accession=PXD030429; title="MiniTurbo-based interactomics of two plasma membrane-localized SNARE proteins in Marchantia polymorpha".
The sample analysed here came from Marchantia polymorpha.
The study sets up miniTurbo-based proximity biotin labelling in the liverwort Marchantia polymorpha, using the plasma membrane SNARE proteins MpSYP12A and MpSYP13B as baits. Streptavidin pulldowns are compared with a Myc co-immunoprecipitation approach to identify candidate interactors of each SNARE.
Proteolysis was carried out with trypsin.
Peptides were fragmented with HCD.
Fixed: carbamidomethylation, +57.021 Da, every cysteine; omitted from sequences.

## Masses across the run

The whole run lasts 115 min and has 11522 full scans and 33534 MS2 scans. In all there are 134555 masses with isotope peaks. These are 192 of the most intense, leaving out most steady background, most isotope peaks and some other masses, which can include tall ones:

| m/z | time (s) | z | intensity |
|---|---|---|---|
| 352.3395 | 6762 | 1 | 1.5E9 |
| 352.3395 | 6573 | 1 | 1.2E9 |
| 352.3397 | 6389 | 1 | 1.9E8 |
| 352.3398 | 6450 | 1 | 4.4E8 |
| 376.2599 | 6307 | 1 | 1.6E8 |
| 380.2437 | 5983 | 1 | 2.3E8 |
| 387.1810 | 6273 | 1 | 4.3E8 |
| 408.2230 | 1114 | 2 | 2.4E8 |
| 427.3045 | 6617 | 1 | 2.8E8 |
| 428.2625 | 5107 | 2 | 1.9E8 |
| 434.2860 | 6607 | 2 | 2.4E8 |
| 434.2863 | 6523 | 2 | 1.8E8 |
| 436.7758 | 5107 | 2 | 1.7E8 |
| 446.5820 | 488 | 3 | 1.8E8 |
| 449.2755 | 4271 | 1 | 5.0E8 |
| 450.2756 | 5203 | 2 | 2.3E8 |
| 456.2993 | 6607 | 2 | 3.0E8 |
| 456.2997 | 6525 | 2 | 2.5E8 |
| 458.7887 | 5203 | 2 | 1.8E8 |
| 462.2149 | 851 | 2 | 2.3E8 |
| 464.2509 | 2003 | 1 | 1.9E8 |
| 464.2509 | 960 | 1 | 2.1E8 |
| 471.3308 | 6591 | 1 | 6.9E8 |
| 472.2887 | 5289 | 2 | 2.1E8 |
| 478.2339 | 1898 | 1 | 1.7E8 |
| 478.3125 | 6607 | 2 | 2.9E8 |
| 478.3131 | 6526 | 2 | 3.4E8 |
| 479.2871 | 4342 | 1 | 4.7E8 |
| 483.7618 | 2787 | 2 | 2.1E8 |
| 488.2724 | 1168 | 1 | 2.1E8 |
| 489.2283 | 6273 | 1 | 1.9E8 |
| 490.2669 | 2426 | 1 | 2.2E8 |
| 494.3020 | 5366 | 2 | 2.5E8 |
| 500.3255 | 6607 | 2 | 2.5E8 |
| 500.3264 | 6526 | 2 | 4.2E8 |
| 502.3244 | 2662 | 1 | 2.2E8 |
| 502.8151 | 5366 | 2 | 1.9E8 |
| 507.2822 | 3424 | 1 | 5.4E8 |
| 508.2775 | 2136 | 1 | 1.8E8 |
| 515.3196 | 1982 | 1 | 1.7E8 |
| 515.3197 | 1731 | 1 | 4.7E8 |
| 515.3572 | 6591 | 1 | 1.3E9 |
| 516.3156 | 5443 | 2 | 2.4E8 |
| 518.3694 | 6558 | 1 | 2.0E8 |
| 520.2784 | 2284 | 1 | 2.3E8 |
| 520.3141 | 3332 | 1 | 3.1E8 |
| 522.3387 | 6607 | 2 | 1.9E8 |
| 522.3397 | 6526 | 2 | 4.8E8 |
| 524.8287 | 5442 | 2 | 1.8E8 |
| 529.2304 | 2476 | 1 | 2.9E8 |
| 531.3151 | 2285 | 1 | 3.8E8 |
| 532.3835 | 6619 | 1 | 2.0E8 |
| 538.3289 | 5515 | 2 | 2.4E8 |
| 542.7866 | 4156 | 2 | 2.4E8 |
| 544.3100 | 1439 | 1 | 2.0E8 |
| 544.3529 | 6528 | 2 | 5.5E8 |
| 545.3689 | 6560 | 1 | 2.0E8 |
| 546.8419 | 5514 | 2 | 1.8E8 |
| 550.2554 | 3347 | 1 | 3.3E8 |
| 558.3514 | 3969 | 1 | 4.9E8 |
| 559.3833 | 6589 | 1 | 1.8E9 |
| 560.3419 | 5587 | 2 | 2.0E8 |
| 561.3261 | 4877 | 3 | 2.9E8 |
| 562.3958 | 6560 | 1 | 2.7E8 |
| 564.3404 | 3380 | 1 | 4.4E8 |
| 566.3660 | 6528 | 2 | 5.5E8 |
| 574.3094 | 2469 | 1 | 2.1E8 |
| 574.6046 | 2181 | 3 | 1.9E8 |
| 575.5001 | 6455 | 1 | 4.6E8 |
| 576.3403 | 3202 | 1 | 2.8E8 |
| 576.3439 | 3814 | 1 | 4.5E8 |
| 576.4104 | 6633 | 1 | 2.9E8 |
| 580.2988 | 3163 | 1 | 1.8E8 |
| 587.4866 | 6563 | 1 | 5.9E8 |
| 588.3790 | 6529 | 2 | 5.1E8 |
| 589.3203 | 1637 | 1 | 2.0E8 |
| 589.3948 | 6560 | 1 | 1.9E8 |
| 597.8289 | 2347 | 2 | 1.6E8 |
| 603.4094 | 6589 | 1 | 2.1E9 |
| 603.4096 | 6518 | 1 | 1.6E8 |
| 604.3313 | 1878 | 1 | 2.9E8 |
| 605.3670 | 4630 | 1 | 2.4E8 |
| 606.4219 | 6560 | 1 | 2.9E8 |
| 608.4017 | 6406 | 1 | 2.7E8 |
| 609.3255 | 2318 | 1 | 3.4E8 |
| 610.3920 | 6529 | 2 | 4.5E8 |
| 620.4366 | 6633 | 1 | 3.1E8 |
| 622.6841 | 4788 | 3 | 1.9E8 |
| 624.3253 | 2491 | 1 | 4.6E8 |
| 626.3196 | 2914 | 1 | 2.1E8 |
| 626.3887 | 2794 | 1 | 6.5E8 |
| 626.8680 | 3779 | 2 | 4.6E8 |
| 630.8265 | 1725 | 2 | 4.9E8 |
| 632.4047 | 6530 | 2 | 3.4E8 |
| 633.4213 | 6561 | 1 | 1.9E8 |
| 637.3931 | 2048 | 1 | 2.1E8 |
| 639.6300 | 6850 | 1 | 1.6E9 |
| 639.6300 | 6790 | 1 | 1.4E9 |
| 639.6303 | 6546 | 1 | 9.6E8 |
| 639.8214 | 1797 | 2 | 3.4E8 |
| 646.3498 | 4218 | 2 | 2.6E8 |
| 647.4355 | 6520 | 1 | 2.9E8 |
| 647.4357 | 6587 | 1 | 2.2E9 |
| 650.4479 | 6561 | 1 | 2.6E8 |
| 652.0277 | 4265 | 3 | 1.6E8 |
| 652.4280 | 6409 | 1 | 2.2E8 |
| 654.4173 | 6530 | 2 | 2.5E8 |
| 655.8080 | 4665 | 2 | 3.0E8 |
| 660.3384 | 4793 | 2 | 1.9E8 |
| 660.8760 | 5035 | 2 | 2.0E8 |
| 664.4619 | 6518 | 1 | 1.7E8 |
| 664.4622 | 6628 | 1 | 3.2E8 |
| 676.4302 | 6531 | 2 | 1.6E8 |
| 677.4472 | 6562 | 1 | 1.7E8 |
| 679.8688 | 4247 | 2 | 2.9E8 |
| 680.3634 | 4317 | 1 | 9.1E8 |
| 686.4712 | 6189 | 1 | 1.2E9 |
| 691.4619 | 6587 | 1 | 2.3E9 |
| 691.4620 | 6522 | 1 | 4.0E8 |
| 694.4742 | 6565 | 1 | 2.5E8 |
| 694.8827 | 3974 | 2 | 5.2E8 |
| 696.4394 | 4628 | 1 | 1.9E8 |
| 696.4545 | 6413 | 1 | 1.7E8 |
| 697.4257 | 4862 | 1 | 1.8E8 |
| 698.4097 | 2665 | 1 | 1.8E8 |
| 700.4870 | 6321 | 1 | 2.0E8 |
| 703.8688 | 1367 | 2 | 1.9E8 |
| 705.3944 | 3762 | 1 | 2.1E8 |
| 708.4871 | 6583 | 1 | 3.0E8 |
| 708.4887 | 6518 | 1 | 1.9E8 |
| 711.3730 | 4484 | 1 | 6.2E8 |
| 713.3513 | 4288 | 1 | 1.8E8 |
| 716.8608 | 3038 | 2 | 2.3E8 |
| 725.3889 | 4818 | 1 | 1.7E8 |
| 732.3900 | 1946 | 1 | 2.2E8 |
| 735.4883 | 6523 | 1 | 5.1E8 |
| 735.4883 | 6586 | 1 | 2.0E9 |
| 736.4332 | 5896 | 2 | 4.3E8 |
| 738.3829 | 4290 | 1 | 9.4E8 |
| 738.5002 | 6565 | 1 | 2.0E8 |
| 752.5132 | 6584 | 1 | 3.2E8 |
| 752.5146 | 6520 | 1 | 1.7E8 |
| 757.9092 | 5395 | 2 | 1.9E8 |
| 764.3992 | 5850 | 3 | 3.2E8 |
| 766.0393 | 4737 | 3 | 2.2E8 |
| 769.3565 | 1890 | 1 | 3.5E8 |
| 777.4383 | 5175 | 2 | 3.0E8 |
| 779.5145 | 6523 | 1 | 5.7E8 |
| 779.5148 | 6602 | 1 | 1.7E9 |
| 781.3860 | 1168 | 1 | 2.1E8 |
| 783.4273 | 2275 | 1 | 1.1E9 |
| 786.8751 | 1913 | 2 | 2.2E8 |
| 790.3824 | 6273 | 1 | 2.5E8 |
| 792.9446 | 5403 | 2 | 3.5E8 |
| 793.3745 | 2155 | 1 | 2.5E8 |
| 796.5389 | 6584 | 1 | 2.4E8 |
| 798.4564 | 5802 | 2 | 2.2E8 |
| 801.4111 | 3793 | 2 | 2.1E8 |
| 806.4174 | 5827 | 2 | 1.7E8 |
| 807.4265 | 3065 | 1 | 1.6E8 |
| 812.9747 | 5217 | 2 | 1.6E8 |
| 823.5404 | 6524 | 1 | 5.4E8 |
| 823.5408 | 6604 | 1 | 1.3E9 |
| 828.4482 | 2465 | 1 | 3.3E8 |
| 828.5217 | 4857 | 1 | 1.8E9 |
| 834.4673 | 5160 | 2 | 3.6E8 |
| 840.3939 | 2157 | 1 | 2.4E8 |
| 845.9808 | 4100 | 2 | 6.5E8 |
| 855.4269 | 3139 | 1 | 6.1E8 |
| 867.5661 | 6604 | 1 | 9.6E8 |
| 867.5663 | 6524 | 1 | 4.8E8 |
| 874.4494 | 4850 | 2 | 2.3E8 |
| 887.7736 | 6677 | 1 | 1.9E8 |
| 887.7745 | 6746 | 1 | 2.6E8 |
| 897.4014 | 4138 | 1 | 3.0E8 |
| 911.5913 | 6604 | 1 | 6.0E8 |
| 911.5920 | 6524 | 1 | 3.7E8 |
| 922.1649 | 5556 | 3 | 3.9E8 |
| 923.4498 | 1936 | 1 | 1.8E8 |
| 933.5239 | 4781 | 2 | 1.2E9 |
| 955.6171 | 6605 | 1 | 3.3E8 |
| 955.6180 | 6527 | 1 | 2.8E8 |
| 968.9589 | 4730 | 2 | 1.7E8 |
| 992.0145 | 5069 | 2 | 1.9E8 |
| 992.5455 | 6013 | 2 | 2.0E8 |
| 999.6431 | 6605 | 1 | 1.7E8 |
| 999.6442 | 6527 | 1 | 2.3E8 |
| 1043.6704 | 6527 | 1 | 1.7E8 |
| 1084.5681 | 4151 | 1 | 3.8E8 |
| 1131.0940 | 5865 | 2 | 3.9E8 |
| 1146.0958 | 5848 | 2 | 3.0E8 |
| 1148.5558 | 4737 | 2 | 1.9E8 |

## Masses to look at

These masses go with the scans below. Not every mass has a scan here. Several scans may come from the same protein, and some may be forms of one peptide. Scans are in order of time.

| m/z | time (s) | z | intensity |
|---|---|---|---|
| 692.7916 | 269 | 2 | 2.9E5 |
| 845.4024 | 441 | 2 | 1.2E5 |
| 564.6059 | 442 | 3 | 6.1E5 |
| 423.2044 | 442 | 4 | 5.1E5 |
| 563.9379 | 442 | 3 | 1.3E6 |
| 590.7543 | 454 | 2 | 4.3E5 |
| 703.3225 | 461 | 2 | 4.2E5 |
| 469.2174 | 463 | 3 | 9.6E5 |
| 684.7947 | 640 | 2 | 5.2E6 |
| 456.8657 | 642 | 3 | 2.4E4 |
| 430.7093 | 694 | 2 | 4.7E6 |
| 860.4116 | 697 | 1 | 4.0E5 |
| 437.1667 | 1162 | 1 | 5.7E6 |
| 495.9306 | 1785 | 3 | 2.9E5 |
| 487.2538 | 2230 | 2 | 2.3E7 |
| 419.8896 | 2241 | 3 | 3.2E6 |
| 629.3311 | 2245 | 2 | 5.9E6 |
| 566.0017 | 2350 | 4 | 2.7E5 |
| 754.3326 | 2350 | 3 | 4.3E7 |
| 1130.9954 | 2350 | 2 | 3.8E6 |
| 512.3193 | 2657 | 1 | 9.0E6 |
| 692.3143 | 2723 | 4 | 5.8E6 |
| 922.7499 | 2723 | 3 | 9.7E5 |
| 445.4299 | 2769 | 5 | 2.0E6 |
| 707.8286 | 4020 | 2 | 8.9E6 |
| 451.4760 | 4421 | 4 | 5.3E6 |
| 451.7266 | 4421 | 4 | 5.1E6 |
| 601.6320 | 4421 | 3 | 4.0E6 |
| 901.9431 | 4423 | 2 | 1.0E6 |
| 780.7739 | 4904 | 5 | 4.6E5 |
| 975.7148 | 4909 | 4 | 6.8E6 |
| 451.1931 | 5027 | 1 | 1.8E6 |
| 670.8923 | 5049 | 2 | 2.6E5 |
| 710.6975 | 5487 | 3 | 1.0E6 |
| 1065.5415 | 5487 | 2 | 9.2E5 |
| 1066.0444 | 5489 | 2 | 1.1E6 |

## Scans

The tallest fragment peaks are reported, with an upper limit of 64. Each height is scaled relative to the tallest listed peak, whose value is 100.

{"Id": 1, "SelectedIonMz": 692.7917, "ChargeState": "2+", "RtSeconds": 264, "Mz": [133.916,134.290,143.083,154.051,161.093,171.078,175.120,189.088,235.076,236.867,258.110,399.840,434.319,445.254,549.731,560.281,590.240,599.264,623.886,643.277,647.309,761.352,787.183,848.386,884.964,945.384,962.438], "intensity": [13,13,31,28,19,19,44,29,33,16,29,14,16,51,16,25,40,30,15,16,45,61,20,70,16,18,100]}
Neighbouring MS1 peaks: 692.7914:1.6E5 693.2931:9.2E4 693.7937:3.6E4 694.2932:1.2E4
Peak labels: y1 at 175.120, y4 at 445.254, y5 at 560.281, y6 at 647.309, y7 at 761.352, y8 at 848.386, y9 at 962.438, b2 at 189.088, y9-NH3 at 945.384, y11-NH3++ at 590.240, b2-H2O at 171.078, b3-H2O at 258.110, a2 at 161.093, int SM[Oxidation] at 235.076
Candidate: TSSM[Oxidation]NSNSDNGVR [firm]

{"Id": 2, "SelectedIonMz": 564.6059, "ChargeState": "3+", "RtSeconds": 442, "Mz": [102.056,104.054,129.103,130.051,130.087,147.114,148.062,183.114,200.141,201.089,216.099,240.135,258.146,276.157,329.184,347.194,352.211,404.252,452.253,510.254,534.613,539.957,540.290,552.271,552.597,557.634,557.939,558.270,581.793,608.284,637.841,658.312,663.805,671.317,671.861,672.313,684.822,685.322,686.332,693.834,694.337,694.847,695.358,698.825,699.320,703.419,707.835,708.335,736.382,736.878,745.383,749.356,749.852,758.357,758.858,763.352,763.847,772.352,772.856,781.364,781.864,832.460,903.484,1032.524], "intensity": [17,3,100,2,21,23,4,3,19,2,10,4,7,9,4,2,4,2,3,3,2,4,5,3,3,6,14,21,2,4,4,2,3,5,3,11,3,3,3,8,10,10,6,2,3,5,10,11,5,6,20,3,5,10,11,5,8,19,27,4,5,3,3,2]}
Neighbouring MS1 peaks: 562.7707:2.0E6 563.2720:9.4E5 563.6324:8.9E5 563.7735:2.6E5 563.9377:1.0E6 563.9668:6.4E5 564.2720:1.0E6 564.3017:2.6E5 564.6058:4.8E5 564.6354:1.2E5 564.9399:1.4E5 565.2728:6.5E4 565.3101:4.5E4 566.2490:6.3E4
Peak labels: y1 at 147.114, y2 at 276.157, y3 at 347.194, y8++ at 510.254, b5 at 671.317, b9++ at 608.284, b10++ at 672.313, b11++ at 707.835, b12++ at 772.352, y1-H2O at 129.103, y1-NH3 at 130.087, y2-H2O at 258.146, y3-H2O at 329.184, b10-NH3++ at 663.805, b11-H2O++ at 698.825, b11-NH3++ at 699.320, b12-H2O++ at 763.352, b12-NH3++ at 763.847, prec-H2O+++ at 557.939, prec-NH3+++ at 558.270, immonium E at 102.056, immonium M at 104.054, b11++ iso1 at 708.335, b12++ iso1 at 772.856
Candidate: QREQEMQREQAEK picked at isotope +2 [firm]

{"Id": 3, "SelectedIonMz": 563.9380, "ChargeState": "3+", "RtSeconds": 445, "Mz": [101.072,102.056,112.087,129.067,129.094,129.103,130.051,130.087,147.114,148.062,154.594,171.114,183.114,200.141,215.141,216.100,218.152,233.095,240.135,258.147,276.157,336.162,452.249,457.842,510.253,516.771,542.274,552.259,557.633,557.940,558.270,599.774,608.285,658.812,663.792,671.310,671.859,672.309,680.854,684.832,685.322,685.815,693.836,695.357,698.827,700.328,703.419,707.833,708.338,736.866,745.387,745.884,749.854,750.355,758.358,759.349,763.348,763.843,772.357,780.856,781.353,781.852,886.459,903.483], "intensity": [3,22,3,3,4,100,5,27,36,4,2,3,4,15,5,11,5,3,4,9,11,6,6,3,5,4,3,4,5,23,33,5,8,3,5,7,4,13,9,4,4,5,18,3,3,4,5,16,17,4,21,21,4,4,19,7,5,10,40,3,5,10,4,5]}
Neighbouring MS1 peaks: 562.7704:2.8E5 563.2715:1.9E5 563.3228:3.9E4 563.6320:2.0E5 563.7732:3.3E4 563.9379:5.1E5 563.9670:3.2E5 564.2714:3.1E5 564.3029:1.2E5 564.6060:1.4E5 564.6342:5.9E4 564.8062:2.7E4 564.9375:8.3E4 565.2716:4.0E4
Peak labels: y1 at 147.114, y2 at 276.157, y8++ at 510.253, b4 at 542.274, b5 at 671.310, b5++ at 336.162, b9++ at 608.285, b10++ at 672.309, b11++ at 707.833, b12++ at 772.357, y1-H2O at 129.103, y1-NH3 at 130.087, y2-H2O at 258.147, b9-NH3++ at 599.774, b11-H2O++ at 698.827, b12-H2O++ at 763.348, b12-NH3++ at 763.843, a1 at 101.072, prec-H2O+++ at 557.940, prec-NH3+++ at 558.270, immonium E at 102.056, immonium R-NH3 at 112.087, b11++ iso1 at 708.338
Candidate: QREQEMQREQAEK [good]

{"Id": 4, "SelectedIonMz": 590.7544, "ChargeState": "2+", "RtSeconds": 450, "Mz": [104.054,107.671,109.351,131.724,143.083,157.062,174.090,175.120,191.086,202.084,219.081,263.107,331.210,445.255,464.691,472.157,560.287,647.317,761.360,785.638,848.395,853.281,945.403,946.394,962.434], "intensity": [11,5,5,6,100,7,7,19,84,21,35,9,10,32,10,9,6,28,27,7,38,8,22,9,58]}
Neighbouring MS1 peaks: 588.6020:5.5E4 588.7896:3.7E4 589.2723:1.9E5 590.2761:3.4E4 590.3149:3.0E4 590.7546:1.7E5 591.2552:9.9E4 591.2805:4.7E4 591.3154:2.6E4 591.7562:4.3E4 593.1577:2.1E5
Against scan 1, this peptide measures about 204.07 Da lighter. Recurring here: scan 1's y1, y4, y5, y6, y7, y8 and y9.
Peak labels: y1 at 175.120, y3 at 331.210, y4 at 445.255, y5 at 560.287, y6 at 647.317, y7 at 761.360, y8 at 848.395, y9 at 962.434, b2 at 219.081, y9-NH3 at 945.403, a2 at 191.086, int NS-CO at 174.090, int NS at 202.084, immonium M at 104.054
Candidate: SMNSNSDNGVR [firm]

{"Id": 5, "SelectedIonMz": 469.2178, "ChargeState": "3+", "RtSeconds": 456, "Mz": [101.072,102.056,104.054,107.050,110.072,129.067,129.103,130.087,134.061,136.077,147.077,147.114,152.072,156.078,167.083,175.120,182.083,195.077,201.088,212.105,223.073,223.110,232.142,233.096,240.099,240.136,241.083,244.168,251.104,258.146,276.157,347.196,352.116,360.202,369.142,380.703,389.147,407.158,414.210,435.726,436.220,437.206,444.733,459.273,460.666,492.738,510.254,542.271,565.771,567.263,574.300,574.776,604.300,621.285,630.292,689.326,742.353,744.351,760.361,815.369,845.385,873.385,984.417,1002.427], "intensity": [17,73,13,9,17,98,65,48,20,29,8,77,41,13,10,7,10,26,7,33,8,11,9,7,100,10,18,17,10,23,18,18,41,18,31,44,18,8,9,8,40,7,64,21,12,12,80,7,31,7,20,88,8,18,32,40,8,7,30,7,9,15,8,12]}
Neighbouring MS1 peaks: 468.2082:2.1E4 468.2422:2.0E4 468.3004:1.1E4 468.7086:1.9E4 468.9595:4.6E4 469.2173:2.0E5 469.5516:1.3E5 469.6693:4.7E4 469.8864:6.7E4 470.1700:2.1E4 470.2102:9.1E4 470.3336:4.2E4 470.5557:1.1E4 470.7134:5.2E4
Relative to scan 3, the neutral mass is about 284.16 Da lighter. The peaks in common include that scan's y1, y2 and y8++.
Peak labels: y1 at 147.114, y2 at 276.157, y3 at 347.196, y5 at 604.300, y6++ at 380.703, y7++ at 444.733, y8++ at 510.254, y9++ at 574.776, y1-H2O at 129.103, y1-NH3 at 130.087, y2-H2O at 258.146, y7-H2O++ at 435.726, y7-NH3++ at 436.220, y9-H2O++ at 565.771, y10-NH3++ at 630.292, b2-H2O at 240.099, b2-NH3 at 241.083, b3-H2O at 369.142, a1 at 102.056, int AE at 201.088, int QRE at 414.210, int QREQ at 542.271, immonium Q at 101.072, immonium M at 104.054
Candidate: EQEMQREQAEK [firm]

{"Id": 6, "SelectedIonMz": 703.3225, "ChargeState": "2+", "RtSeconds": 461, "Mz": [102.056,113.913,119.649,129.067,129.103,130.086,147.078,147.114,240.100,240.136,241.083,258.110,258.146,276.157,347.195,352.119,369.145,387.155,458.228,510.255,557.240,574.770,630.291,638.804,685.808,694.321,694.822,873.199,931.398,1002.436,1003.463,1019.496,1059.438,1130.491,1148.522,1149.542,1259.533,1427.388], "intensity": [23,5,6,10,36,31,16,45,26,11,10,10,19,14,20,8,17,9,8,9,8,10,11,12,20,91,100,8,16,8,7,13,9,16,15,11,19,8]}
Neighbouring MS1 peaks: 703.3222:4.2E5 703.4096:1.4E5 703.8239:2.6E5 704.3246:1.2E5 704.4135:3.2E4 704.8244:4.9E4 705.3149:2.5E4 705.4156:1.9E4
Same neutral mass as scan 5, at another charge and at about the same time. Shared peaks include scan 5's y1, y2, y3, y8++ and y9++.
Peak labels: y1 at 147.114, y2 at 276.157, y3 at 347.195, y8 at 1019.496, y8++ at 510.255, y9 at 1148.522, y9++ at 574.770, y10++ at 638.804, b2 at 258.110, b3 at 387.155, b7 at 931.398, b8 at 1059.438, b9 at 1130.491, b10 at 1259.533, y1-H2O at 129.103, y1-NH3 at 130.086, y2-H2O at 258.146, y4-NH3 at 458.228, y10-NH3++ at 630.291, b2-H2O at 240.100, b2-NH3 at 241.083, b3-H2O at 369.145, b9-NH3++ at 557.240, a1 at 102.056, prec-H2O++ at 694.321, prec-NH3++ at 694.822
Candidate: EQEMQREQAEK [firm]

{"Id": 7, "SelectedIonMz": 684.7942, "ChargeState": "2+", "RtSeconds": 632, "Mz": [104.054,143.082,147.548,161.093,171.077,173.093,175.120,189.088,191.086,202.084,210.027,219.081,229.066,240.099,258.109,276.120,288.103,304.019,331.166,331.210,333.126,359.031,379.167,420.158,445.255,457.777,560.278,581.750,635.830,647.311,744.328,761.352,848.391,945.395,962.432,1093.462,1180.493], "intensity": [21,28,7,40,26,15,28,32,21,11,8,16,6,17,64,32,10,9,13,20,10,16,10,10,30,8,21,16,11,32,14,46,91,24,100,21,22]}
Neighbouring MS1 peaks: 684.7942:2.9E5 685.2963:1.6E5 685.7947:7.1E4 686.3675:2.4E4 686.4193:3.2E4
Compared with scan 1, this peptide measures about 15.99 Da lighter. Shared peaks include that scan's b2, y1, y4, y5, y6, y7, y8 and y9.
Peak labels: y1 at 175.120, y3 at 331.210, y4 at 445.255, y5 at 560.278, y6 at 647.311, y7 at 761.352, y8 at 848.391, y9 at 962.432, y10 at 1093.462, y11 at 1180.493, b2 at 189.088, b3 at 276.120, y7-NH3 at 744.328, y9-NH3 at 945.395, y11-H2O++ at 581.750, b2-H2O at 171.077, b3-H2O at 258.109, a2 at 161.093, int SM-CO at 191.086, int NS at 202.084, int SM at 219.081, int SMN at 333.126, int SSMN at 420.158, immonium M at 104.054
Candidate: TSSMNSNSDNGVR [firm]

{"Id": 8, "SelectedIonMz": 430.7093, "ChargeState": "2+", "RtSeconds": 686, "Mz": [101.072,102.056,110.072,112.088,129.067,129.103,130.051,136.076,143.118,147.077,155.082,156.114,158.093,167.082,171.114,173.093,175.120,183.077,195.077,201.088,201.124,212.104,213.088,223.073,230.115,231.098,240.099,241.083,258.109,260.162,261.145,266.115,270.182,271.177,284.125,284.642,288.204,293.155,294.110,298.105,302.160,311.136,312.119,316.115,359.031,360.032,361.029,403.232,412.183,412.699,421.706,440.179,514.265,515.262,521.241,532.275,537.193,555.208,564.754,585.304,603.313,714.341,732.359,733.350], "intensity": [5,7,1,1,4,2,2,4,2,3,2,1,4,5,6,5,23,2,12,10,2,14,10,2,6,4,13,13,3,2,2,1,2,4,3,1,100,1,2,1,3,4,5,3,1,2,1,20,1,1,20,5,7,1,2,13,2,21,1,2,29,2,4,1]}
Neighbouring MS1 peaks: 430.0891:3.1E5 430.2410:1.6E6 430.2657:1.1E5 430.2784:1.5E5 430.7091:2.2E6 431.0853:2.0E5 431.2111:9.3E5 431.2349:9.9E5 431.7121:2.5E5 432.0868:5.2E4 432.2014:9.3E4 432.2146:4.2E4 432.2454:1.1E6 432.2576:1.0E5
Peak labels: y1 at 175.120, y2 at 288.204, y3 at 403.232, y4 at 532.275, y5 at 603.313, y5++ at 302.160, y6 at 732.359, b2 at 258.109, y1-NH3 at 158.093, y2-NH3 at 271.177, y4-H2O at 514.265, y5-H2O at 585.304, y5-H2O++ at 293.155, y6-H2O at 714.341, b2-H2O at 240.099, b2-NH3 at 241.083, b3-H2O at 311.136, b3-NH3 at 312.119, b4-H2O at 440.179, b5-H2O at 555.208, a1 at 101.072, a2 at 230.115, prec-H2O++ at 421.706, int EA-CO at 173.093, int EA-H2O at 183.077, int EA at 201.088, int AED-H2O at 298.105, int AED at 316.115, immonium E at 102.056, immonium R-NH3 at 112.088
Candidate: QEAEDIR [firm]

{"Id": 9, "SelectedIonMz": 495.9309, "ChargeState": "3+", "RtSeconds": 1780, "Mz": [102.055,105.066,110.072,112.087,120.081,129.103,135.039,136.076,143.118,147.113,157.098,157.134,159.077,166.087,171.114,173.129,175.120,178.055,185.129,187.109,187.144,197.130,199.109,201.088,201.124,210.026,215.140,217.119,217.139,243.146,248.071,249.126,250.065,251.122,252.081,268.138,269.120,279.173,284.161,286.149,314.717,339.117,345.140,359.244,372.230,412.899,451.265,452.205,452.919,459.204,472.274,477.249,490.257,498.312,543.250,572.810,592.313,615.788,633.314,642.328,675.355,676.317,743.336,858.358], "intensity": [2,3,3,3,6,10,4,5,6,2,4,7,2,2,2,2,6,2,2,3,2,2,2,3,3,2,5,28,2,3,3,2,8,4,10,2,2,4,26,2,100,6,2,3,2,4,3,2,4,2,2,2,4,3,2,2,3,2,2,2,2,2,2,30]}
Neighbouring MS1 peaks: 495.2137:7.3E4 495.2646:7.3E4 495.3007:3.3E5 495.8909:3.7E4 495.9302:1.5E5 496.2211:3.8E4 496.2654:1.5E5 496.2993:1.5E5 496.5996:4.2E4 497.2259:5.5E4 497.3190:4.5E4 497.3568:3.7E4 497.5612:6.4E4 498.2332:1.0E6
Peak labels: y1 at 175.120, y3 at 359.244, y5++ at 314.717, y6++ at 372.230, y8++ at 472.274, y11+++ at 452.919, b2 at 286.149, b4 at 543.250, b6 at 743.336, b7 at 858.358, y4-NH3 at 498.312, y10-NH3++ at 592.313, b2-H2O at 268.138, b2-NH3 at 269.120, a1 at 102.055, prec-NH3+++ at 490.257, int IA-CO at 157.134, int IA at 185.129, int EA at 201.088, immonium R-NH3 at 112.087
Candidate: ERQEAEDIRIAR [firm]

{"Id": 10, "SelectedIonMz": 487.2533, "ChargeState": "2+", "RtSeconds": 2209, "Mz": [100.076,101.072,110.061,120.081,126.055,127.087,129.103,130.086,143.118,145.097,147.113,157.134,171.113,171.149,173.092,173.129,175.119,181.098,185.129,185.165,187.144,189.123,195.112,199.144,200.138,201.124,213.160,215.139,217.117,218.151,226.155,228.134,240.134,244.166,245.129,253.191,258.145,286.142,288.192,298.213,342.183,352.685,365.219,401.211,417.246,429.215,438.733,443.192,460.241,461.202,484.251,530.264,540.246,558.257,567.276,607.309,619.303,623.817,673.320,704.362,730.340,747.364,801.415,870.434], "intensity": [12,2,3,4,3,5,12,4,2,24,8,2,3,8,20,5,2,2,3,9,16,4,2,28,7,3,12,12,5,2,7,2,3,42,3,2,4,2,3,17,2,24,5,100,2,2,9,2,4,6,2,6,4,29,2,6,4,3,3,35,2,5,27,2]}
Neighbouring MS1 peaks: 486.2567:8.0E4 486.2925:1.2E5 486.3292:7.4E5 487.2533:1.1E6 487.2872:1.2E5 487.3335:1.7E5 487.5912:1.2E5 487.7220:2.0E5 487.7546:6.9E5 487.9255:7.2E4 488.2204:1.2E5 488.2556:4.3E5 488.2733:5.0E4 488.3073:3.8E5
Peak labels: y1 at 147.113, y2 at 244.166, y4 at 460.241, y5 at 607.309, y6 at 704.362, y6++ at 352.685, y7 at 801.415, y7++ at 401.211, b2 at 173.092, b7 at 730.340, y1-H2O at 129.103, y1-NH3 at 130.086, y2-H2O at 226.155, a2 at 145.097, int PP at 195.112, int PF at 245.129, int PPF at 342.183, int PPFS at 429.215, int PFSE at 461.202, int PPFSE at 558.257, immonium F at 120.081
Candidate: ATPPFSEPK [firm]

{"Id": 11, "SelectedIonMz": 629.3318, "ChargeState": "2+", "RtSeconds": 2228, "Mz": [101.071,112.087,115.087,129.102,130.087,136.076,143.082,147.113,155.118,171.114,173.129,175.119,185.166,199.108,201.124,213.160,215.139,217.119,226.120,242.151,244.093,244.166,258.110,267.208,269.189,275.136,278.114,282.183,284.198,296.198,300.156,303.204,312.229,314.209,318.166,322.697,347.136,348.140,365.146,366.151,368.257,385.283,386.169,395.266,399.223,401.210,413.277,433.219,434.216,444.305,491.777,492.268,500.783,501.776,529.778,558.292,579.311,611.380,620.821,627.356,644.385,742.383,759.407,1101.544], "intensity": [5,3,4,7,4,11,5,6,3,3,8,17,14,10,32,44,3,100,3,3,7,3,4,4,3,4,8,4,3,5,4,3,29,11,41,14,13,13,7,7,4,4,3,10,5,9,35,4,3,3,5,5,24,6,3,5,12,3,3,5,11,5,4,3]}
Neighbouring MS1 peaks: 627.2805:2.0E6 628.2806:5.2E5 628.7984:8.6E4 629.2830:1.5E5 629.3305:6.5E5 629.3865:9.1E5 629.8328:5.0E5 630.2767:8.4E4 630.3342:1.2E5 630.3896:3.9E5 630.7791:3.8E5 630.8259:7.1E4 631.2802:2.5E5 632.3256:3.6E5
Peak labels: y1 at 175.119, y3 at 444.305, y5 at 644.385, y5++ at 322.697, y6 at 759.407, y8++ at 500.783, y9++ at 558.292, b2 at 143.082, b3 at 258.110, b4 at 386.169, y5-NH3 at 627.356, y6-NH3 at 742.383, y8-H2O++ at 491.777, y8-NH3++ at 492.268, a2 at 115.087, prec-NH3++ at 620.821, immonium Q at 101.071, immonium R-NH3 at 112.087
Candidate: AADQLDAEIRR [firm]

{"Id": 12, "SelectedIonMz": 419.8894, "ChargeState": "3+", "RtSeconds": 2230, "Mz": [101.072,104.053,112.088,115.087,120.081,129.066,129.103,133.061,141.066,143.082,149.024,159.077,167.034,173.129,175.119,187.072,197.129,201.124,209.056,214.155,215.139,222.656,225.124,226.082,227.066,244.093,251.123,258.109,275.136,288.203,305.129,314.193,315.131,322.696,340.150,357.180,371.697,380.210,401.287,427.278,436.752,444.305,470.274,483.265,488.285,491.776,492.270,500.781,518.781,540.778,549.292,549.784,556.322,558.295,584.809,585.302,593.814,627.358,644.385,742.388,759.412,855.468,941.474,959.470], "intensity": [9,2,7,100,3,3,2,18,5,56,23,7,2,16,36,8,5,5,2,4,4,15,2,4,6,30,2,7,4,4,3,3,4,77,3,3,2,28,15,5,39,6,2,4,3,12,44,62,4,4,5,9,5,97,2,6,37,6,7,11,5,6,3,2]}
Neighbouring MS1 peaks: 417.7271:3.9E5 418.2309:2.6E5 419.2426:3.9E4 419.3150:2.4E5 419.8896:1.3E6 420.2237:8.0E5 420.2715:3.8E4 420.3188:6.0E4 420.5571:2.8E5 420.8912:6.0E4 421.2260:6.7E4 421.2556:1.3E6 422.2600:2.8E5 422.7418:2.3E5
Same neutral mass as scan 11, at another charge and at about the same time. Recurring here: scan 11's b3, y1, y3, y5, y5++, y6, y8++ and y9++.
Peak labels: y1 at 175.119, y3 at 444.305, y3++ at 222.656, y5 at 644.385, y5++ at 322.696, y6 at 759.412, y6++ at 380.210, y7++ at 436.752, y8++ at 500.781, y9++ at 558.295, y10++ at 593.814, b2 at 143.082, b3 at 258.109, y2-NH3 at 314.193, y3-NH3 at 427.278, y4-NH3 at 556.322, y5-NH3 at 627.358, y6-NH3 at 742.388, y6-NH3++ at 371.697, y7-NH3 at 855.468, y8-H2O++ at 491.776, y8-NH3++ at 492.270, y9-H2O++ at 549.292, y9-NH3++ at 549.784, y10-H2O++ at 584.809, y10-NH3++ at 585.302, a2 at 115.087, int AD-CO at 159.077, int AD at 187.072, int DQ at 244.093, int ADQ at 315.131, int DQL at 357.180, int AEIR at 470.274, immonium Q at 101.072, immonium R-NH3 at 112.088
Candidate: AADQLDAEIRR [firm]

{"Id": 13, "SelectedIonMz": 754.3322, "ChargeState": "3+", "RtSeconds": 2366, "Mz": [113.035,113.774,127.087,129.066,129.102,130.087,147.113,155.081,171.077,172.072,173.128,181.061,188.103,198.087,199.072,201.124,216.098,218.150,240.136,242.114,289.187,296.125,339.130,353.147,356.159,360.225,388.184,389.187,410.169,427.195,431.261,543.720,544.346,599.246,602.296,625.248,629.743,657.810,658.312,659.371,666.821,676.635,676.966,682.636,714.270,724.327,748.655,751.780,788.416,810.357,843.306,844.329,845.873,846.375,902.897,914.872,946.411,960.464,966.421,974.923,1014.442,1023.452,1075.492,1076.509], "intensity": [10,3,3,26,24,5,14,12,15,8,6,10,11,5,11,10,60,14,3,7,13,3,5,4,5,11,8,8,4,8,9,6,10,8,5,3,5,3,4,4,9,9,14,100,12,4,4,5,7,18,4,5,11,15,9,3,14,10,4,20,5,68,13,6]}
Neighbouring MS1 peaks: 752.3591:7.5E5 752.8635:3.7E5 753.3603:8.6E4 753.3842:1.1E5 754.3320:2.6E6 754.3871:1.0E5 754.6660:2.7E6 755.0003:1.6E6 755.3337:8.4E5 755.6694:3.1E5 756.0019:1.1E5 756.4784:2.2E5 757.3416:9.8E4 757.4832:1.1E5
Peak labels: y1 at 147.113, y2 at 218.150, y3 at 289.187, y4 at 360.225, y5 at 431.261, y6 at 544.346, y7 at 659.371, y8 at 788.416, y10 at 960.464, y11 at 1075.492, y12++ at 602.296, y13++ at 666.821, y14++ at 724.327, y16++ at 810.357, y17++ at 845.873, y18++ at 902.897, y19++ at 946.411, y20++ at 974.923, y21++ at 1023.452, y21+++ at 682.636, b2 at 216.098, y1-H2O at 129.102, y1-NH3 at 130.087, y2-NH3 at 201.124, y13-H2O++ at 657.810, y21-H2O++ at 1014.442, b2-H2O at 198.087, b2-NH3 at 199.072, b3-NH3 at 296.125, b4-NH3 at 353.147, a2 at 188.103, prec-NH3+++ at 748.655, int PG-CO at 127.087, int AG at 129.066, int PG at 155.081, int PGS at 242.114, int NPGS at 356.159, int PGSNA at 427.195, y13-H2O++ iso1 at 658.312, y17++ iso1 at 846.375
Candidate: TNPGSNAGDDEKDGDEDLAAAAK [firm]

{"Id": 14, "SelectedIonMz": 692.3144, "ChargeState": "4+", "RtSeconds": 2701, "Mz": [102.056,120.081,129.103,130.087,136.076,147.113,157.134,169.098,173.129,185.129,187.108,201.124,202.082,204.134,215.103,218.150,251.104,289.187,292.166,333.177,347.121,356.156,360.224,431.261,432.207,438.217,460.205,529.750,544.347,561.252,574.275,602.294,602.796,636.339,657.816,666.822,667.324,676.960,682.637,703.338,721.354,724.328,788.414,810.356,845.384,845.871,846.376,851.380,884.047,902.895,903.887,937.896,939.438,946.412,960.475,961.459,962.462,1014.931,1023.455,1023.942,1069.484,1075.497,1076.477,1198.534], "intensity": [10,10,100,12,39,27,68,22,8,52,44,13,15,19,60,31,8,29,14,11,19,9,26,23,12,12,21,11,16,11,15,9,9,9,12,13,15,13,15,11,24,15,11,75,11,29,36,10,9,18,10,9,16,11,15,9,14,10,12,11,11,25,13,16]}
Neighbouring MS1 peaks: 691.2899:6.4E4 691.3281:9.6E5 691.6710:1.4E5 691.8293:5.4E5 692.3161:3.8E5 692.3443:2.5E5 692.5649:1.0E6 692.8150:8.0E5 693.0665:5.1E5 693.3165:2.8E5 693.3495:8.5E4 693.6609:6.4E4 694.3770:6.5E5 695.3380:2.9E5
Relative to scan 13, this peptide measures about 505.25 Da heavier. Shared peaks include scan 13's y13++, y14++, y16++, y17++, y18++, y19++, y21++ and y21+++. Moved by the same mass: scan 13's b2 to 721.354 (b6 here).
Peak labels: y1 at 147.113, y2 at 218.150, y3 at 289.187, y4 at 360.224, y5 at 431.261, y6 at 544.347, y8 at 788.414, y10 at 960.475, y11 at 1075.497, y12++ at 602.294, y13++ at 666.822, y14++ at 724.328, y16++ at 810.356, y17++ at 845.871, y18++ at 902.895, y19++ at 946.412, y21++ at 1023.455, y21+++ at 682.637, y25+++ at 851.380, b2 at 215.103, b6 at 721.354, b8++ at 438.217, b9 at 962.462, b11++ at 574.275, b16++ at 846.376, b17++ at 903.887, y1-H2O at 129.103, y1-NH3 at 130.087, y2-NH3 at 201.124, y13-H2O++ at 657.816, y19-NH3++ at 937.896, y21-NH3++ at 1014.931, b6-H2O at 703.338, b10-H2O++ at 529.750, a2 at 187.108, int LA-CO at 157.134, int LA at 185.129, int SN at 202.082, int YK at 292.166, int NPGS at 356.156, immonium E at 102.056, immonium Y at 136.076, y12++ iso1 at 602.796, y13++ iso1 at 667.324
Candidate: VDYKTNPGSNAGDDEKDGDEDLAAAAK [firm]

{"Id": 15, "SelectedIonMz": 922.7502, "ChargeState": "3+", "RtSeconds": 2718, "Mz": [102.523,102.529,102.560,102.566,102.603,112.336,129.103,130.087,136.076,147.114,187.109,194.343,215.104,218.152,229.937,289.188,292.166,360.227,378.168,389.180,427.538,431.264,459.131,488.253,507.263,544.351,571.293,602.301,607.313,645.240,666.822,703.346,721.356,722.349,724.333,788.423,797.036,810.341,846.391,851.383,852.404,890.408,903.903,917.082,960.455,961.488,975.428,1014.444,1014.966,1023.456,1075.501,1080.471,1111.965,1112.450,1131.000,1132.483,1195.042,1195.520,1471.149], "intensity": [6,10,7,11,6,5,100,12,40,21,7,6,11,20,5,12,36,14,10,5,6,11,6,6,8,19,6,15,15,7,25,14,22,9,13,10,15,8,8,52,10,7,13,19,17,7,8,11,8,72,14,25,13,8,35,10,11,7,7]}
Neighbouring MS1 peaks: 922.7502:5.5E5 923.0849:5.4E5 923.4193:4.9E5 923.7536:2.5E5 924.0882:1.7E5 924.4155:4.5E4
The same neutral mass as scan 14, at another charge and at about the same time. Recurring here: that scan's y6, y8, y10, y11, y12++, y13++, y14++ and y21++.
Peak labels: y1 at 147.114, y2 at 218.152, y3 at 289.188, y4 at 360.227, y5 at 431.264, y6 at 544.351, y8 at 788.423, y10 at 960.455, y11 at 1075.501, y12++ at 602.301, y13++ at 666.822, y14++ at 724.333, y21++ at 1023.456, y22++ at 1080.471, y23++ at 1131.000, y24++ at 1195.042, y24+++ at 797.036, b2 at 215.104, b3 at 378.168, b5 at 607.313, b6 at 721.356, b16++ at 846.391, b17++ at 903.903, b21++ at 1111.965, y1-H2O at 129.103, y1-NH3 at 130.087, y21-H2O++ at 1014.444, b4-H2O at 488.253, b6-H2O at 703.346, b23-NH3++ at 1195.520, a2 at 187.109, prec-NH3+++ at 917.082, int YK at 292.166, int YKTN at 507.263, immonium Y at 136.076
Candidate: VDYKTNPGSNAGDDEKDGDEDLAAAAK [firm]

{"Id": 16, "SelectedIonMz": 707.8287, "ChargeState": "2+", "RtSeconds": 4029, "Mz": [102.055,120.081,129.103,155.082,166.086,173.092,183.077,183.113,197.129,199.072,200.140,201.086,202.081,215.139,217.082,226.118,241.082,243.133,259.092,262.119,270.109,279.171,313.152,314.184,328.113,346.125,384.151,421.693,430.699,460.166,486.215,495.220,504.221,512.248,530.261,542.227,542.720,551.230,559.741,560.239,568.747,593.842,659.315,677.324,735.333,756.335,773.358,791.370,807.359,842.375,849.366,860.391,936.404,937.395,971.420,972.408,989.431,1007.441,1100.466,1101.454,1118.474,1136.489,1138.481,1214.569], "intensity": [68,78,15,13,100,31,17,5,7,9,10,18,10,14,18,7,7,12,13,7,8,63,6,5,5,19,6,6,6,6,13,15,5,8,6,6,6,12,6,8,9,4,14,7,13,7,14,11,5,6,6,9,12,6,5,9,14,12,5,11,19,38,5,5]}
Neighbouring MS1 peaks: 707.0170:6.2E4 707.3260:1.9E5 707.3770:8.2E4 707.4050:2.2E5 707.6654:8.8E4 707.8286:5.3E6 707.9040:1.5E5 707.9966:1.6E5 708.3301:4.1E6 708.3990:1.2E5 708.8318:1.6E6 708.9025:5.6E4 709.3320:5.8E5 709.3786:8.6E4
Peak labels: y1 at 166.086, y2 at 279.171, y10 at 1214.569, b2 at 201.086, b5 at 530.261, b6 at 677.324, b7 at 791.370, b9 at 1007.441, b9++ at 504.221, b10 at 1136.489, b10++ at 568.747, b2-H2O at 183.077, b3-H2O at 270.109, b4-H2O at 384.151, b5-H2O at 512.248, b6-H2O at 659.315, b7-H2O at 773.358, b8-H2O at 860.391, b8-H2O++ at 430.699, b9-H2O at 989.431, b9-H2O++ at 495.220, b10-H2O at 1118.474, b10-H2O++ at 559.741, b10-NH3++ at 560.239, a1 at 102.055, a2 at 173.092, int SE-H2O at 199.072, int SN at 202.081, int EL-CO at 215.139, int SE at 217.082, int EE-H2O at 241.082, int EL at 243.133, int EE at 259.092, int FN at 262.119, int SEE-H2O at 328.113, int SEE at 346.125, int NSEE at 460.166, immonium F at 120.081
Candidate: EASNKFNSEELF [firm]

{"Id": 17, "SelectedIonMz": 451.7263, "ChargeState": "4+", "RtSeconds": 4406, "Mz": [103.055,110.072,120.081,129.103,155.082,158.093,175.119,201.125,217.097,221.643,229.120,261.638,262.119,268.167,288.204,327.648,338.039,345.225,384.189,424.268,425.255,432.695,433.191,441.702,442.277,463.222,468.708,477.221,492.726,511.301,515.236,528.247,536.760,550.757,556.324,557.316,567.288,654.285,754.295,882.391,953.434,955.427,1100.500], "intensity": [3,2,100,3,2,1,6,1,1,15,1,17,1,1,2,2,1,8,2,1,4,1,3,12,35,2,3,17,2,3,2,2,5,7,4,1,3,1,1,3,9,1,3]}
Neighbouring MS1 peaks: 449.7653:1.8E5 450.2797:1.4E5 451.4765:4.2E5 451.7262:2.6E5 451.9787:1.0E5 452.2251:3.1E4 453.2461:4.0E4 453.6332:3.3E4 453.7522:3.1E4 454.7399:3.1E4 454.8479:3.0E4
Peak labels: y1 at 175.119, y2 at 288.204, y3 at 345.225, y4 at 442.277, y4++ at 221.643, y5 at 556.324, b6 at 654.285, b6++ at 327.648, b7++ at 384.189, b8 at 882.391, b8++ at 441.702, b9 at 953.434, b9++ at 477.221, b10 at 1100.500, b10++ at 550.757, y1-NH3 at 158.093, y4-H2O at 424.268, y4-NH3 at 425.255, b8-H2O++ at 432.695, b8-NH3++ at 433.191, b9-NH3++ at 468.708, int PG at 155.082, int DL-CO at 201.125, int DL at 229.120, int FN at 262.119, int PGL at 268.167, immonium H at 110.072, immonium F at 120.081
Candidate: KGSEHDLDAFFNPGLR picked at isotope +1 [firm]

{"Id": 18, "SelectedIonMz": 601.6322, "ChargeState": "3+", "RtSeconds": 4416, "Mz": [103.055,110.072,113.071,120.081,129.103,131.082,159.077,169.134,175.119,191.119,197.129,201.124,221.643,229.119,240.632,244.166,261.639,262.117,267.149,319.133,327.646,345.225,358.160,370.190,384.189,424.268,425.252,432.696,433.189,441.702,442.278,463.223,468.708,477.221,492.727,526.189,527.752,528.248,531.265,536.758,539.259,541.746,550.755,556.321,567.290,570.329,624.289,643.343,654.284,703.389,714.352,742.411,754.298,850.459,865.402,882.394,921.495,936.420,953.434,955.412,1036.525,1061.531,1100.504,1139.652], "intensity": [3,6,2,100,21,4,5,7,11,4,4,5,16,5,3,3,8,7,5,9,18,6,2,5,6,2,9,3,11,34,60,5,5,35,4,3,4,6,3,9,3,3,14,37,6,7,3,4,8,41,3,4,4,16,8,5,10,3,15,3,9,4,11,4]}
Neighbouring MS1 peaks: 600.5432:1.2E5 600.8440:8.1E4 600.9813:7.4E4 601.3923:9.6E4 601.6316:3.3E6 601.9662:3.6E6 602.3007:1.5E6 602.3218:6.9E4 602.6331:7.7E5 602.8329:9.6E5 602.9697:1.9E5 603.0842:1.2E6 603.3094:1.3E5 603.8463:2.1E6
Peak labels: y1 at 175.119, y3 at 345.225, y4 at 442.278, y4++ at 221.643, y5 at 556.321, y6 at 703.389, y7 at 850.459, y8 at 921.495, y9 at 1036.525, b5 at 539.259, b6 at 654.284, b6++ at 327.646, b7++ at 384.189, b8 at 882.394, b8++ at 441.702, b9 at 953.434, b9++ at 477.221, b10 at 1100.504, b10++ at 550.755, b11++ at 624.289, y4-H2O at 424.268, y4-NH3 at 425.252, b6-NH3++ at 319.133, b8-H2O++ at 432.696, b8-NH3++ at 433.189, b9-NH3++ at 468.708, b10-H2O++ at 541.746, int DL-CO at 201.124, int DL at 229.119, int FN at 262.117, immonium H at 110.072, immonium F at 120.081
Candidate: KGSEHDLDAFFNPGLR [firm]

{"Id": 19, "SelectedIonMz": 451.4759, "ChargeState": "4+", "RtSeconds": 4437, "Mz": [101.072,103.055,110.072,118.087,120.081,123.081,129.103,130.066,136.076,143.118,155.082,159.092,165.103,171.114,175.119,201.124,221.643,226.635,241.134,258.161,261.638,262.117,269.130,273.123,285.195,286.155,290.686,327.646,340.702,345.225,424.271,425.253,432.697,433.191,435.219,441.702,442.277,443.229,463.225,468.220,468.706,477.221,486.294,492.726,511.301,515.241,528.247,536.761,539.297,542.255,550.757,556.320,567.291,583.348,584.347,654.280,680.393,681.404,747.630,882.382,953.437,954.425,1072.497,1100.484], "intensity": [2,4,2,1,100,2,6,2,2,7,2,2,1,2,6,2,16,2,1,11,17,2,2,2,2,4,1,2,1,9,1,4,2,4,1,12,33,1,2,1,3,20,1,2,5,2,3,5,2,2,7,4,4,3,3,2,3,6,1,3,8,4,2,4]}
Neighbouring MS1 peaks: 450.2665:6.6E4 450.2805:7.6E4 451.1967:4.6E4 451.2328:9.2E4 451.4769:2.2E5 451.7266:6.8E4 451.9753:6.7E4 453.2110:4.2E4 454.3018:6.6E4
Same neutral mass as scan 18, in a different charge state and at about the same time. The peaks in common include that scan's b9, b9++, b10++, y1, y3, y4, y4++ and y5.
Peak labels: y1 at 175.119, y3 at 345.225, y4 at 442.277, y4++ at 221.643, y5 at 556.320, b6 at 654.280, b6++ at 327.646, b8++ at 441.702, b9 at 953.437, b9++ at 477.221, b10++ at 550.757, y4-NH3 at 425.253, y5-NH3 at 539.297, b8-H2O++ at 432.697, b8-NH3++ at 433.191, b9-H2O++ at 468.220, b9-NH3++ at 468.706, int GL-CO at 143.118, int PG at 155.082, int GL at 171.114, int FN at 262.117, immonium H at 110.072, immonium F at 120.081
Candidate: KGSEHDLDAFFNPGLR [firm]

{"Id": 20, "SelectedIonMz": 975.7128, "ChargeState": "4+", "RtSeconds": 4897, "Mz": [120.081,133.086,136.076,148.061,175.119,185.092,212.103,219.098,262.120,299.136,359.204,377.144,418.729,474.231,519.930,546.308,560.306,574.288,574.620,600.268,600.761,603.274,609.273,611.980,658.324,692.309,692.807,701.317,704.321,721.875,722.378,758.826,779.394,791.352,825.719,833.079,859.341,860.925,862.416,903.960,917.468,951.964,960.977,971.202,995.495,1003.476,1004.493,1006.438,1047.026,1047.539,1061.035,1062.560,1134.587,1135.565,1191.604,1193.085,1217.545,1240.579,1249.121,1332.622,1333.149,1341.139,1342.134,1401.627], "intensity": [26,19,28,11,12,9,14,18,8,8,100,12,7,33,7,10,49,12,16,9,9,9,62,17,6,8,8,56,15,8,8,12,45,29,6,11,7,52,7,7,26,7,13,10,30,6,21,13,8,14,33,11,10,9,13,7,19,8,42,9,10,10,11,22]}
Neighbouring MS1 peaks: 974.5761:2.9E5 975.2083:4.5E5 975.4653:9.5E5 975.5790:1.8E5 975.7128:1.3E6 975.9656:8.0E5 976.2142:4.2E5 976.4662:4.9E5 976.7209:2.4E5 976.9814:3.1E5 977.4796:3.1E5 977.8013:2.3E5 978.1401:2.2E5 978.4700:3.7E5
Peak labels: y1 at 175.119, y3 at 359.204, y4 at 474.231, y5 at 603.274, y6 at 704.321, y7 at 791.352, y9 at 1006.438, y11 at 1217.545, y11++ at 609.273, y13 at 1401.627, y13++ at 701.317, y14++ at 758.826, b7++ at 418.729, b10++ at 560.306, b13++ at 721.875, b14++ at 779.394, b14+++ at 519.930, b15++ at 860.925, b15+++ at 574.288, b16++ at 917.468, b16+++ at 611.980, b17++ at 960.977, b18++ at 1004.493, b19++ at 1061.035, b20++ at 1134.587, b21++ at 1191.604, b22++ at 1249.121, b22+++ at 833.079, b24++ at 1341.139, y11-H2O++ at 600.268, y11-NH3++ at 600.761, y13-H2O++ at 692.309, y13-NH3++ at 692.807, b17-H2O++ at 951.964, b18-H2O++ at 995.495, b24-NH3++ at 1332.622, int PS at 185.092, int NP at 212.103, int FN at 262.120, int SPN at 299.136, int FND at 377.144, immonium F at 120.081, immonium Y at 136.076, b15+++ iso1 at 574.620, b13++ iso1 at 722.378
Candidate: RPTNNPRPSVPPEDYLSSLFNDPSPNSQSTEDPSR picked at isotope +2 [firm]

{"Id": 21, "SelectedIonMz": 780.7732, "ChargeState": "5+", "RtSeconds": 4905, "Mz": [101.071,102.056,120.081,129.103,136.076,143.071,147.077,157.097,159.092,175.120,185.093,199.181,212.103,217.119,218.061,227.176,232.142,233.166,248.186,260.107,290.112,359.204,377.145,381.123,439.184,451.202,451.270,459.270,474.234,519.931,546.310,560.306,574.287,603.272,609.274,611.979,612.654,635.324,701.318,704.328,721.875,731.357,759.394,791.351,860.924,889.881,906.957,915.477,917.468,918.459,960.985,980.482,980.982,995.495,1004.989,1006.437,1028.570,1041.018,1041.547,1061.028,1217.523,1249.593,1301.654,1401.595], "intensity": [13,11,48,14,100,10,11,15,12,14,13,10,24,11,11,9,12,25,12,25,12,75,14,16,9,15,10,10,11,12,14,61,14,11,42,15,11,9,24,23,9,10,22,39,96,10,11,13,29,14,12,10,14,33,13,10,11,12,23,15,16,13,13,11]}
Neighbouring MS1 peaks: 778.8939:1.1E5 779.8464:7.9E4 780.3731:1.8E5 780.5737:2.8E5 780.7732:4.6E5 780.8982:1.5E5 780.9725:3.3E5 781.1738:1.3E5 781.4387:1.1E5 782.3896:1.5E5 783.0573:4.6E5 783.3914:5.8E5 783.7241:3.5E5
Peak labels: y1 at 175.120, y3 at 359.204, y4 at 474.234, y5 at 603.272, y6 at 704.328, y7 at 791.351, y9 at 1006.437, y11 at 1217.523, y11++ at 609.274, y13++ at 701.318, b10++ at 560.306, b13++ at 721.875, b14+++ at 519.931, b15++ at 860.924, b15+++ at 574.287, b16++ at 917.468, b16+++ at 611.979, b17++ at 960.985, b19++ at 1061.028, y8-H2O++ at 451.202, b18-H2O++ at 995.495, int PS-CO at 157.097, int PS at 185.093, int NP at 212.103, int FND at 377.145, int PPED at 439.184, immonium Q at 101.071, immonium E at 102.056, immonium F at 120.081, immonium Y at 136.076
Candidate: RPTNNPRPSVPPEDYLSSLFNDPSPNSQSTEDPSR picked at isotope +2 [fair] / RPTNNPRPSVPPEDYLSSLFN[Deamidated]DPSPNSQSTEDPSR picked at isotope +1 [speculative]
Either deamidation, or the instrument picked a heavier isotope.

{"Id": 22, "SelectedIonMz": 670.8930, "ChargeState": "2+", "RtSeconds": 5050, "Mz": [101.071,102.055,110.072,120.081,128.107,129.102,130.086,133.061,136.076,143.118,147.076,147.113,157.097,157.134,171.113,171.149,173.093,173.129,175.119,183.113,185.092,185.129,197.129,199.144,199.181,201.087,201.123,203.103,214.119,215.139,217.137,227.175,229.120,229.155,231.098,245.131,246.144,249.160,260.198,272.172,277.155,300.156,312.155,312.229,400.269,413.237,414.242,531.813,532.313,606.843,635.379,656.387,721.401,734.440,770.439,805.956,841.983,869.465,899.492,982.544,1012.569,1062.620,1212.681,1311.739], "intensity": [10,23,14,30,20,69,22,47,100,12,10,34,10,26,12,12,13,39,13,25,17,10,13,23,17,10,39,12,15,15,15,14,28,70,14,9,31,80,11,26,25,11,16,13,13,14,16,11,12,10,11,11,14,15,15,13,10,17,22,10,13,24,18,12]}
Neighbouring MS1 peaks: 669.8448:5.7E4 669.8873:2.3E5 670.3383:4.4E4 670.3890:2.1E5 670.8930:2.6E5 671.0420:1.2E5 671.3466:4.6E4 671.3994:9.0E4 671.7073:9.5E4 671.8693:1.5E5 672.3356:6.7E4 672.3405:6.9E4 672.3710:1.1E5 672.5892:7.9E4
Peak labels: y1 at 147.113, y2 at 260.198, y5 at 635.379, y6 at 734.440, y9 at 1062.620, y9++ at 531.813, b2 at 277.155, y1-H2O at 129.102, y1-NH3 at 130.086, a2 at 249.160, immonium E at 102.055, immonium F at 120.081, immonium Y at 136.076, y9++ iso1 at 532.313
Candidate: YIAEKVFDLLK picked at isotope +2 [fair]

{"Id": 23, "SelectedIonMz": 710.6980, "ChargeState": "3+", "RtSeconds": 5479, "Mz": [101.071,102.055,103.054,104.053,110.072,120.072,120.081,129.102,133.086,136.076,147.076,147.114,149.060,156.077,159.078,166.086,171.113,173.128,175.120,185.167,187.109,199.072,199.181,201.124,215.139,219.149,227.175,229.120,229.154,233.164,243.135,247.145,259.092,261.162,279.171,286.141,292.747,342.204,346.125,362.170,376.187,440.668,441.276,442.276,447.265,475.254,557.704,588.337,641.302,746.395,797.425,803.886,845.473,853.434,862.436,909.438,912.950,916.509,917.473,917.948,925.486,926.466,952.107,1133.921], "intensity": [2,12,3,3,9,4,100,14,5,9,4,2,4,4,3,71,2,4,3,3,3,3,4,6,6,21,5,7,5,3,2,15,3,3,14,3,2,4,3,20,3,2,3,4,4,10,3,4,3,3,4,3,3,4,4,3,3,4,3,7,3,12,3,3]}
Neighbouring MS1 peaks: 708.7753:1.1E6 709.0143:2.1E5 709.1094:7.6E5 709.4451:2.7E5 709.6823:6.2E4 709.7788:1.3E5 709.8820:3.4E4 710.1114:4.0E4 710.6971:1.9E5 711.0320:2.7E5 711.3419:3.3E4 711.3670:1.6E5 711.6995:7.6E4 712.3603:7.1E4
Compared with scan 16, the neutral mass is about 715.43 Da heavier. Shared peaks include scan 16's y1 and y2. Shifted by that mass, divided by the ion's charge: that scan's b2 to 916.509 (b8 here), b10++ to 926.466 (b16++ here).
Peak labels: y1 at 166.086, y2 at 279.171, b2 at 247.145, b3 at 362.170, b4 at 475.254, b5 at 588.337, b7 at 845.473, b8 at 916.509, b14++ at 797.425, b16++ at 926.466, y2-H2O at 261.162, b15-NH3++ at 853.434, b16-H2O++ at 917.473, b16-NH3++ at 917.948, a2 at 219.149, int AS at 159.078, int LL-CO at 199.181, int DL-CO at 201.124, int EL-CO at 215.139, int LL at 227.175, int DL at 229.120, int EL at 243.135, int EE at 259.092, int DLL at 342.204, int SEE at 346.125, int FDL at 376.187, immonium E at 102.055, immonium F at 120.081
Candidate: VFDLLKEASNKFNSEELF [firm]

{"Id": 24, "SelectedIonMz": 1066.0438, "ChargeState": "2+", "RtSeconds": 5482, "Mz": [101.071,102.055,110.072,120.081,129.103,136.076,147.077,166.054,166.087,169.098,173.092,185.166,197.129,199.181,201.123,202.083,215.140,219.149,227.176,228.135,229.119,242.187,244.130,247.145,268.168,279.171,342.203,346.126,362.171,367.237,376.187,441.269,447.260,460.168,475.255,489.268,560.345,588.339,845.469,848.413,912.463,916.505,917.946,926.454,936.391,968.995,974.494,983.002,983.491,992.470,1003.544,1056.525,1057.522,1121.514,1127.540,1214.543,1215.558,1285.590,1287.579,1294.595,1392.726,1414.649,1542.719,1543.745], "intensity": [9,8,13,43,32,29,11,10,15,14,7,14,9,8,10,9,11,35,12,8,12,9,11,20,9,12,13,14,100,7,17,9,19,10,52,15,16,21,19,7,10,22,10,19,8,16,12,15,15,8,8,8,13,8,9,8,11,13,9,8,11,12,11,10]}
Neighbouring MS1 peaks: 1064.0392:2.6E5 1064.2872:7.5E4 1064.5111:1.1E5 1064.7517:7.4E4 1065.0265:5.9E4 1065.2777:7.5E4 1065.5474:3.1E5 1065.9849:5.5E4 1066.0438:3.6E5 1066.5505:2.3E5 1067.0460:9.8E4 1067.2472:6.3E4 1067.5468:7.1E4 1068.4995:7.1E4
Peak labels: y1 at 166.087, y2 at 279.171, y9 at 1127.540, y11 at 1285.590, y12 at 1414.649, y13 at 1542.719, b2 at 247.145, b3 at 362.171, b4 at 475.255, b5 at 588.339, b7 at 845.469, b8 at 916.505, b9 at 1003.544, b12 at 1392.726, b16++ at 926.454, b17++ at 983.002, b16-NH3++ at 917.946, b17-NH3++ at 974.494, a2 at 219.149, a4 at 447.260, a5 at 560.345, prec-H2O++ at 1056.525, int LL-CO at 199.181, int DL-CO at 201.123, int SN at 202.083, int LL at 227.176, int DL at 229.119, int LK at 242.187, int DLL at 342.203, int SEE at 346.126, int FDL at 376.187, int NSEE at 460.168, int FDLL at 489.268, immonium E at 102.055, immonium F at 120.081
Candidate: VFDLLKEASNKFNSEELF picked at isotope +1 [firm]

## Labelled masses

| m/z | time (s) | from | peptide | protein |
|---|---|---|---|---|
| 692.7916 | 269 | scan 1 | TSSM[Oxidation]NSNSDNGVR | J domain-containing protein (A0A176WQV3) |
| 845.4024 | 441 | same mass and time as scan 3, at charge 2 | QREQEMQREQAEK | J domain-containing protein (A0A176WQV3) |
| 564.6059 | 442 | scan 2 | QREQEMQREQAEK picked at isotope +2 | J domain-containing protein (A0A176WQV3) |
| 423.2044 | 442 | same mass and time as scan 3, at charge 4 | QREQEMQREQAEK | J domain-containing protein (A0A176WQV3) |
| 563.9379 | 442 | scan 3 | QREQEMQREQAEK | J domain-containing protein (A0A176WQV3) |
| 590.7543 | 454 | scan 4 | SMNSNSDNGVR | J domain-containing protein (A0A176WQV3) |
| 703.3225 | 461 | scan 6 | EQEMQREQAEK | J domain-containing protein (A0A176WQV3) |
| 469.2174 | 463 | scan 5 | EQEMQREQAEK | J domain-containing protein (A0A176WQV3) |
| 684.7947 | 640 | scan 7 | TSSMNSNSDNGVR | J domain-containing protein (A0A176WQV3) |
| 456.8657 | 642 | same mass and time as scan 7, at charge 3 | TSSMNSNSDNGVR | J domain-containing protein (A0A176WQV3) |
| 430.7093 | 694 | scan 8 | QEAEDIR | J domain-containing protein (A0A176WQV3) |
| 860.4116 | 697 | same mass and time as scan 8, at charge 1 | QEAEDIR | J domain-containing protein (A0A176WQV3) |
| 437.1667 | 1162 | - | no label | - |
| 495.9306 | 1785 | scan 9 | ERQEAEDIRIAR | J domain-containing protein (A0A176WQV3) |
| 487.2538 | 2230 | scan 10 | ATPPFSEPK | J domain-containing protein (A0A176WQV3) |
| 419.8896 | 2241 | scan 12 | AADQLDAEIRR | J domain-containing protein (A0A176WQV3) |
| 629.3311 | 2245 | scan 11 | AADQLDAEIRR | J domain-containing protein (A0A176WQV3) |
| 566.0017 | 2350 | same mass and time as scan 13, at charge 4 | TNPGSNAGDDEKDGDEDLAAAAK | J domain-containing protein (A0A176WQV3) |
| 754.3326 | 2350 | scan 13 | TNPGSNAGDDEKDGDEDLAAAAK | J domain-containing protein (A0A176WQV3) |
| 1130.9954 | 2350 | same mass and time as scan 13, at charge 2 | TNPGSNAGDDEKDGDEDLAAAAK | J domain-containing protein (A0A176WQV3) |
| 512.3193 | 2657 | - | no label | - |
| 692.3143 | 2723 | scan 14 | VDYKTNPGSNAGDDEKDGDEDLAAAAK | J domain-containing protein (A0A176WQV3) |
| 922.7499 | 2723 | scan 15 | VDYKTNPGSNAGDDEKDGDEDLAAAAK | J domain-containing protein (A0A176WQV3) |
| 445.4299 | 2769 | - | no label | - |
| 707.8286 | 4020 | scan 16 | EASNKFNSEELF | J domain-containing protein (A0A176WQV3) |
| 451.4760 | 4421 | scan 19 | KGSEHDLDAFFNPGLR | J domain-containing protein (A0A176WQV3) |
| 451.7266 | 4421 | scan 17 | KGSEHDLDAFFNPGLR picked at isotope +1 | J domain-containing protein (A0A176WQV3) |
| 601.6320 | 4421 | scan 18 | KGSEHDLDAFFNPGLR | J domain-containing protein (A0A176WQV3) |
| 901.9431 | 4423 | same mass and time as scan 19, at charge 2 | KGSEHDLDAFFNPGLR | J domain-containing protein (A0A176WQV3) |
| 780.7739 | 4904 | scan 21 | RPTNNPRPSVPPEDYLSSLFNDPSPNSQSTEDPSR picked at isotope +2 (uncertain) | J domain-containing protein (A0A176WQV3) |
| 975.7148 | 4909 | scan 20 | RPTNNPRPSVPPEDYLSSLFNDPSPNSQSTEDPSR picked at isotope +2 | J domain-containing protein (A0A176WQV3) |
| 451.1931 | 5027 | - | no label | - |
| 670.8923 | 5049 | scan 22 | YIAEKVFDLLK picked at isotope +2 (uncertain) | J domain-containing protein (A0A176WQV3), if the peptide is right |
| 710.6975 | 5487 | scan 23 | VFDLLKEASNKFNSEELF | J domain-containing protein (A0A176WQV3) |
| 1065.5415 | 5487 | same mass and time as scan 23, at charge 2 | VFDLLKEASNKFNSEELF | J domain-containing protein (A0A176WQV3) |
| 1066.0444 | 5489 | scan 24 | VFDLLKEASNKFNSEELF picked at isotope +1 | J domain-containing protein (A0A176WQV3) |

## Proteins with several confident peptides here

- Scans 1, 2, 3, 4, 5, 6, 7, 8, 9, 10, 11, 12, 13, 14, 15, 16, 17, 18, 19, 20, 21, 23 and 24: 14 peptides of J domain-containing protein (AXG93_2189s1230, A0A176WQV3). These scans cover residues 508-534, 539-550, 737-761, 764-811, 835-847, 850-860 and 932-949 of its 949 residues. Scan 22 may belong here too.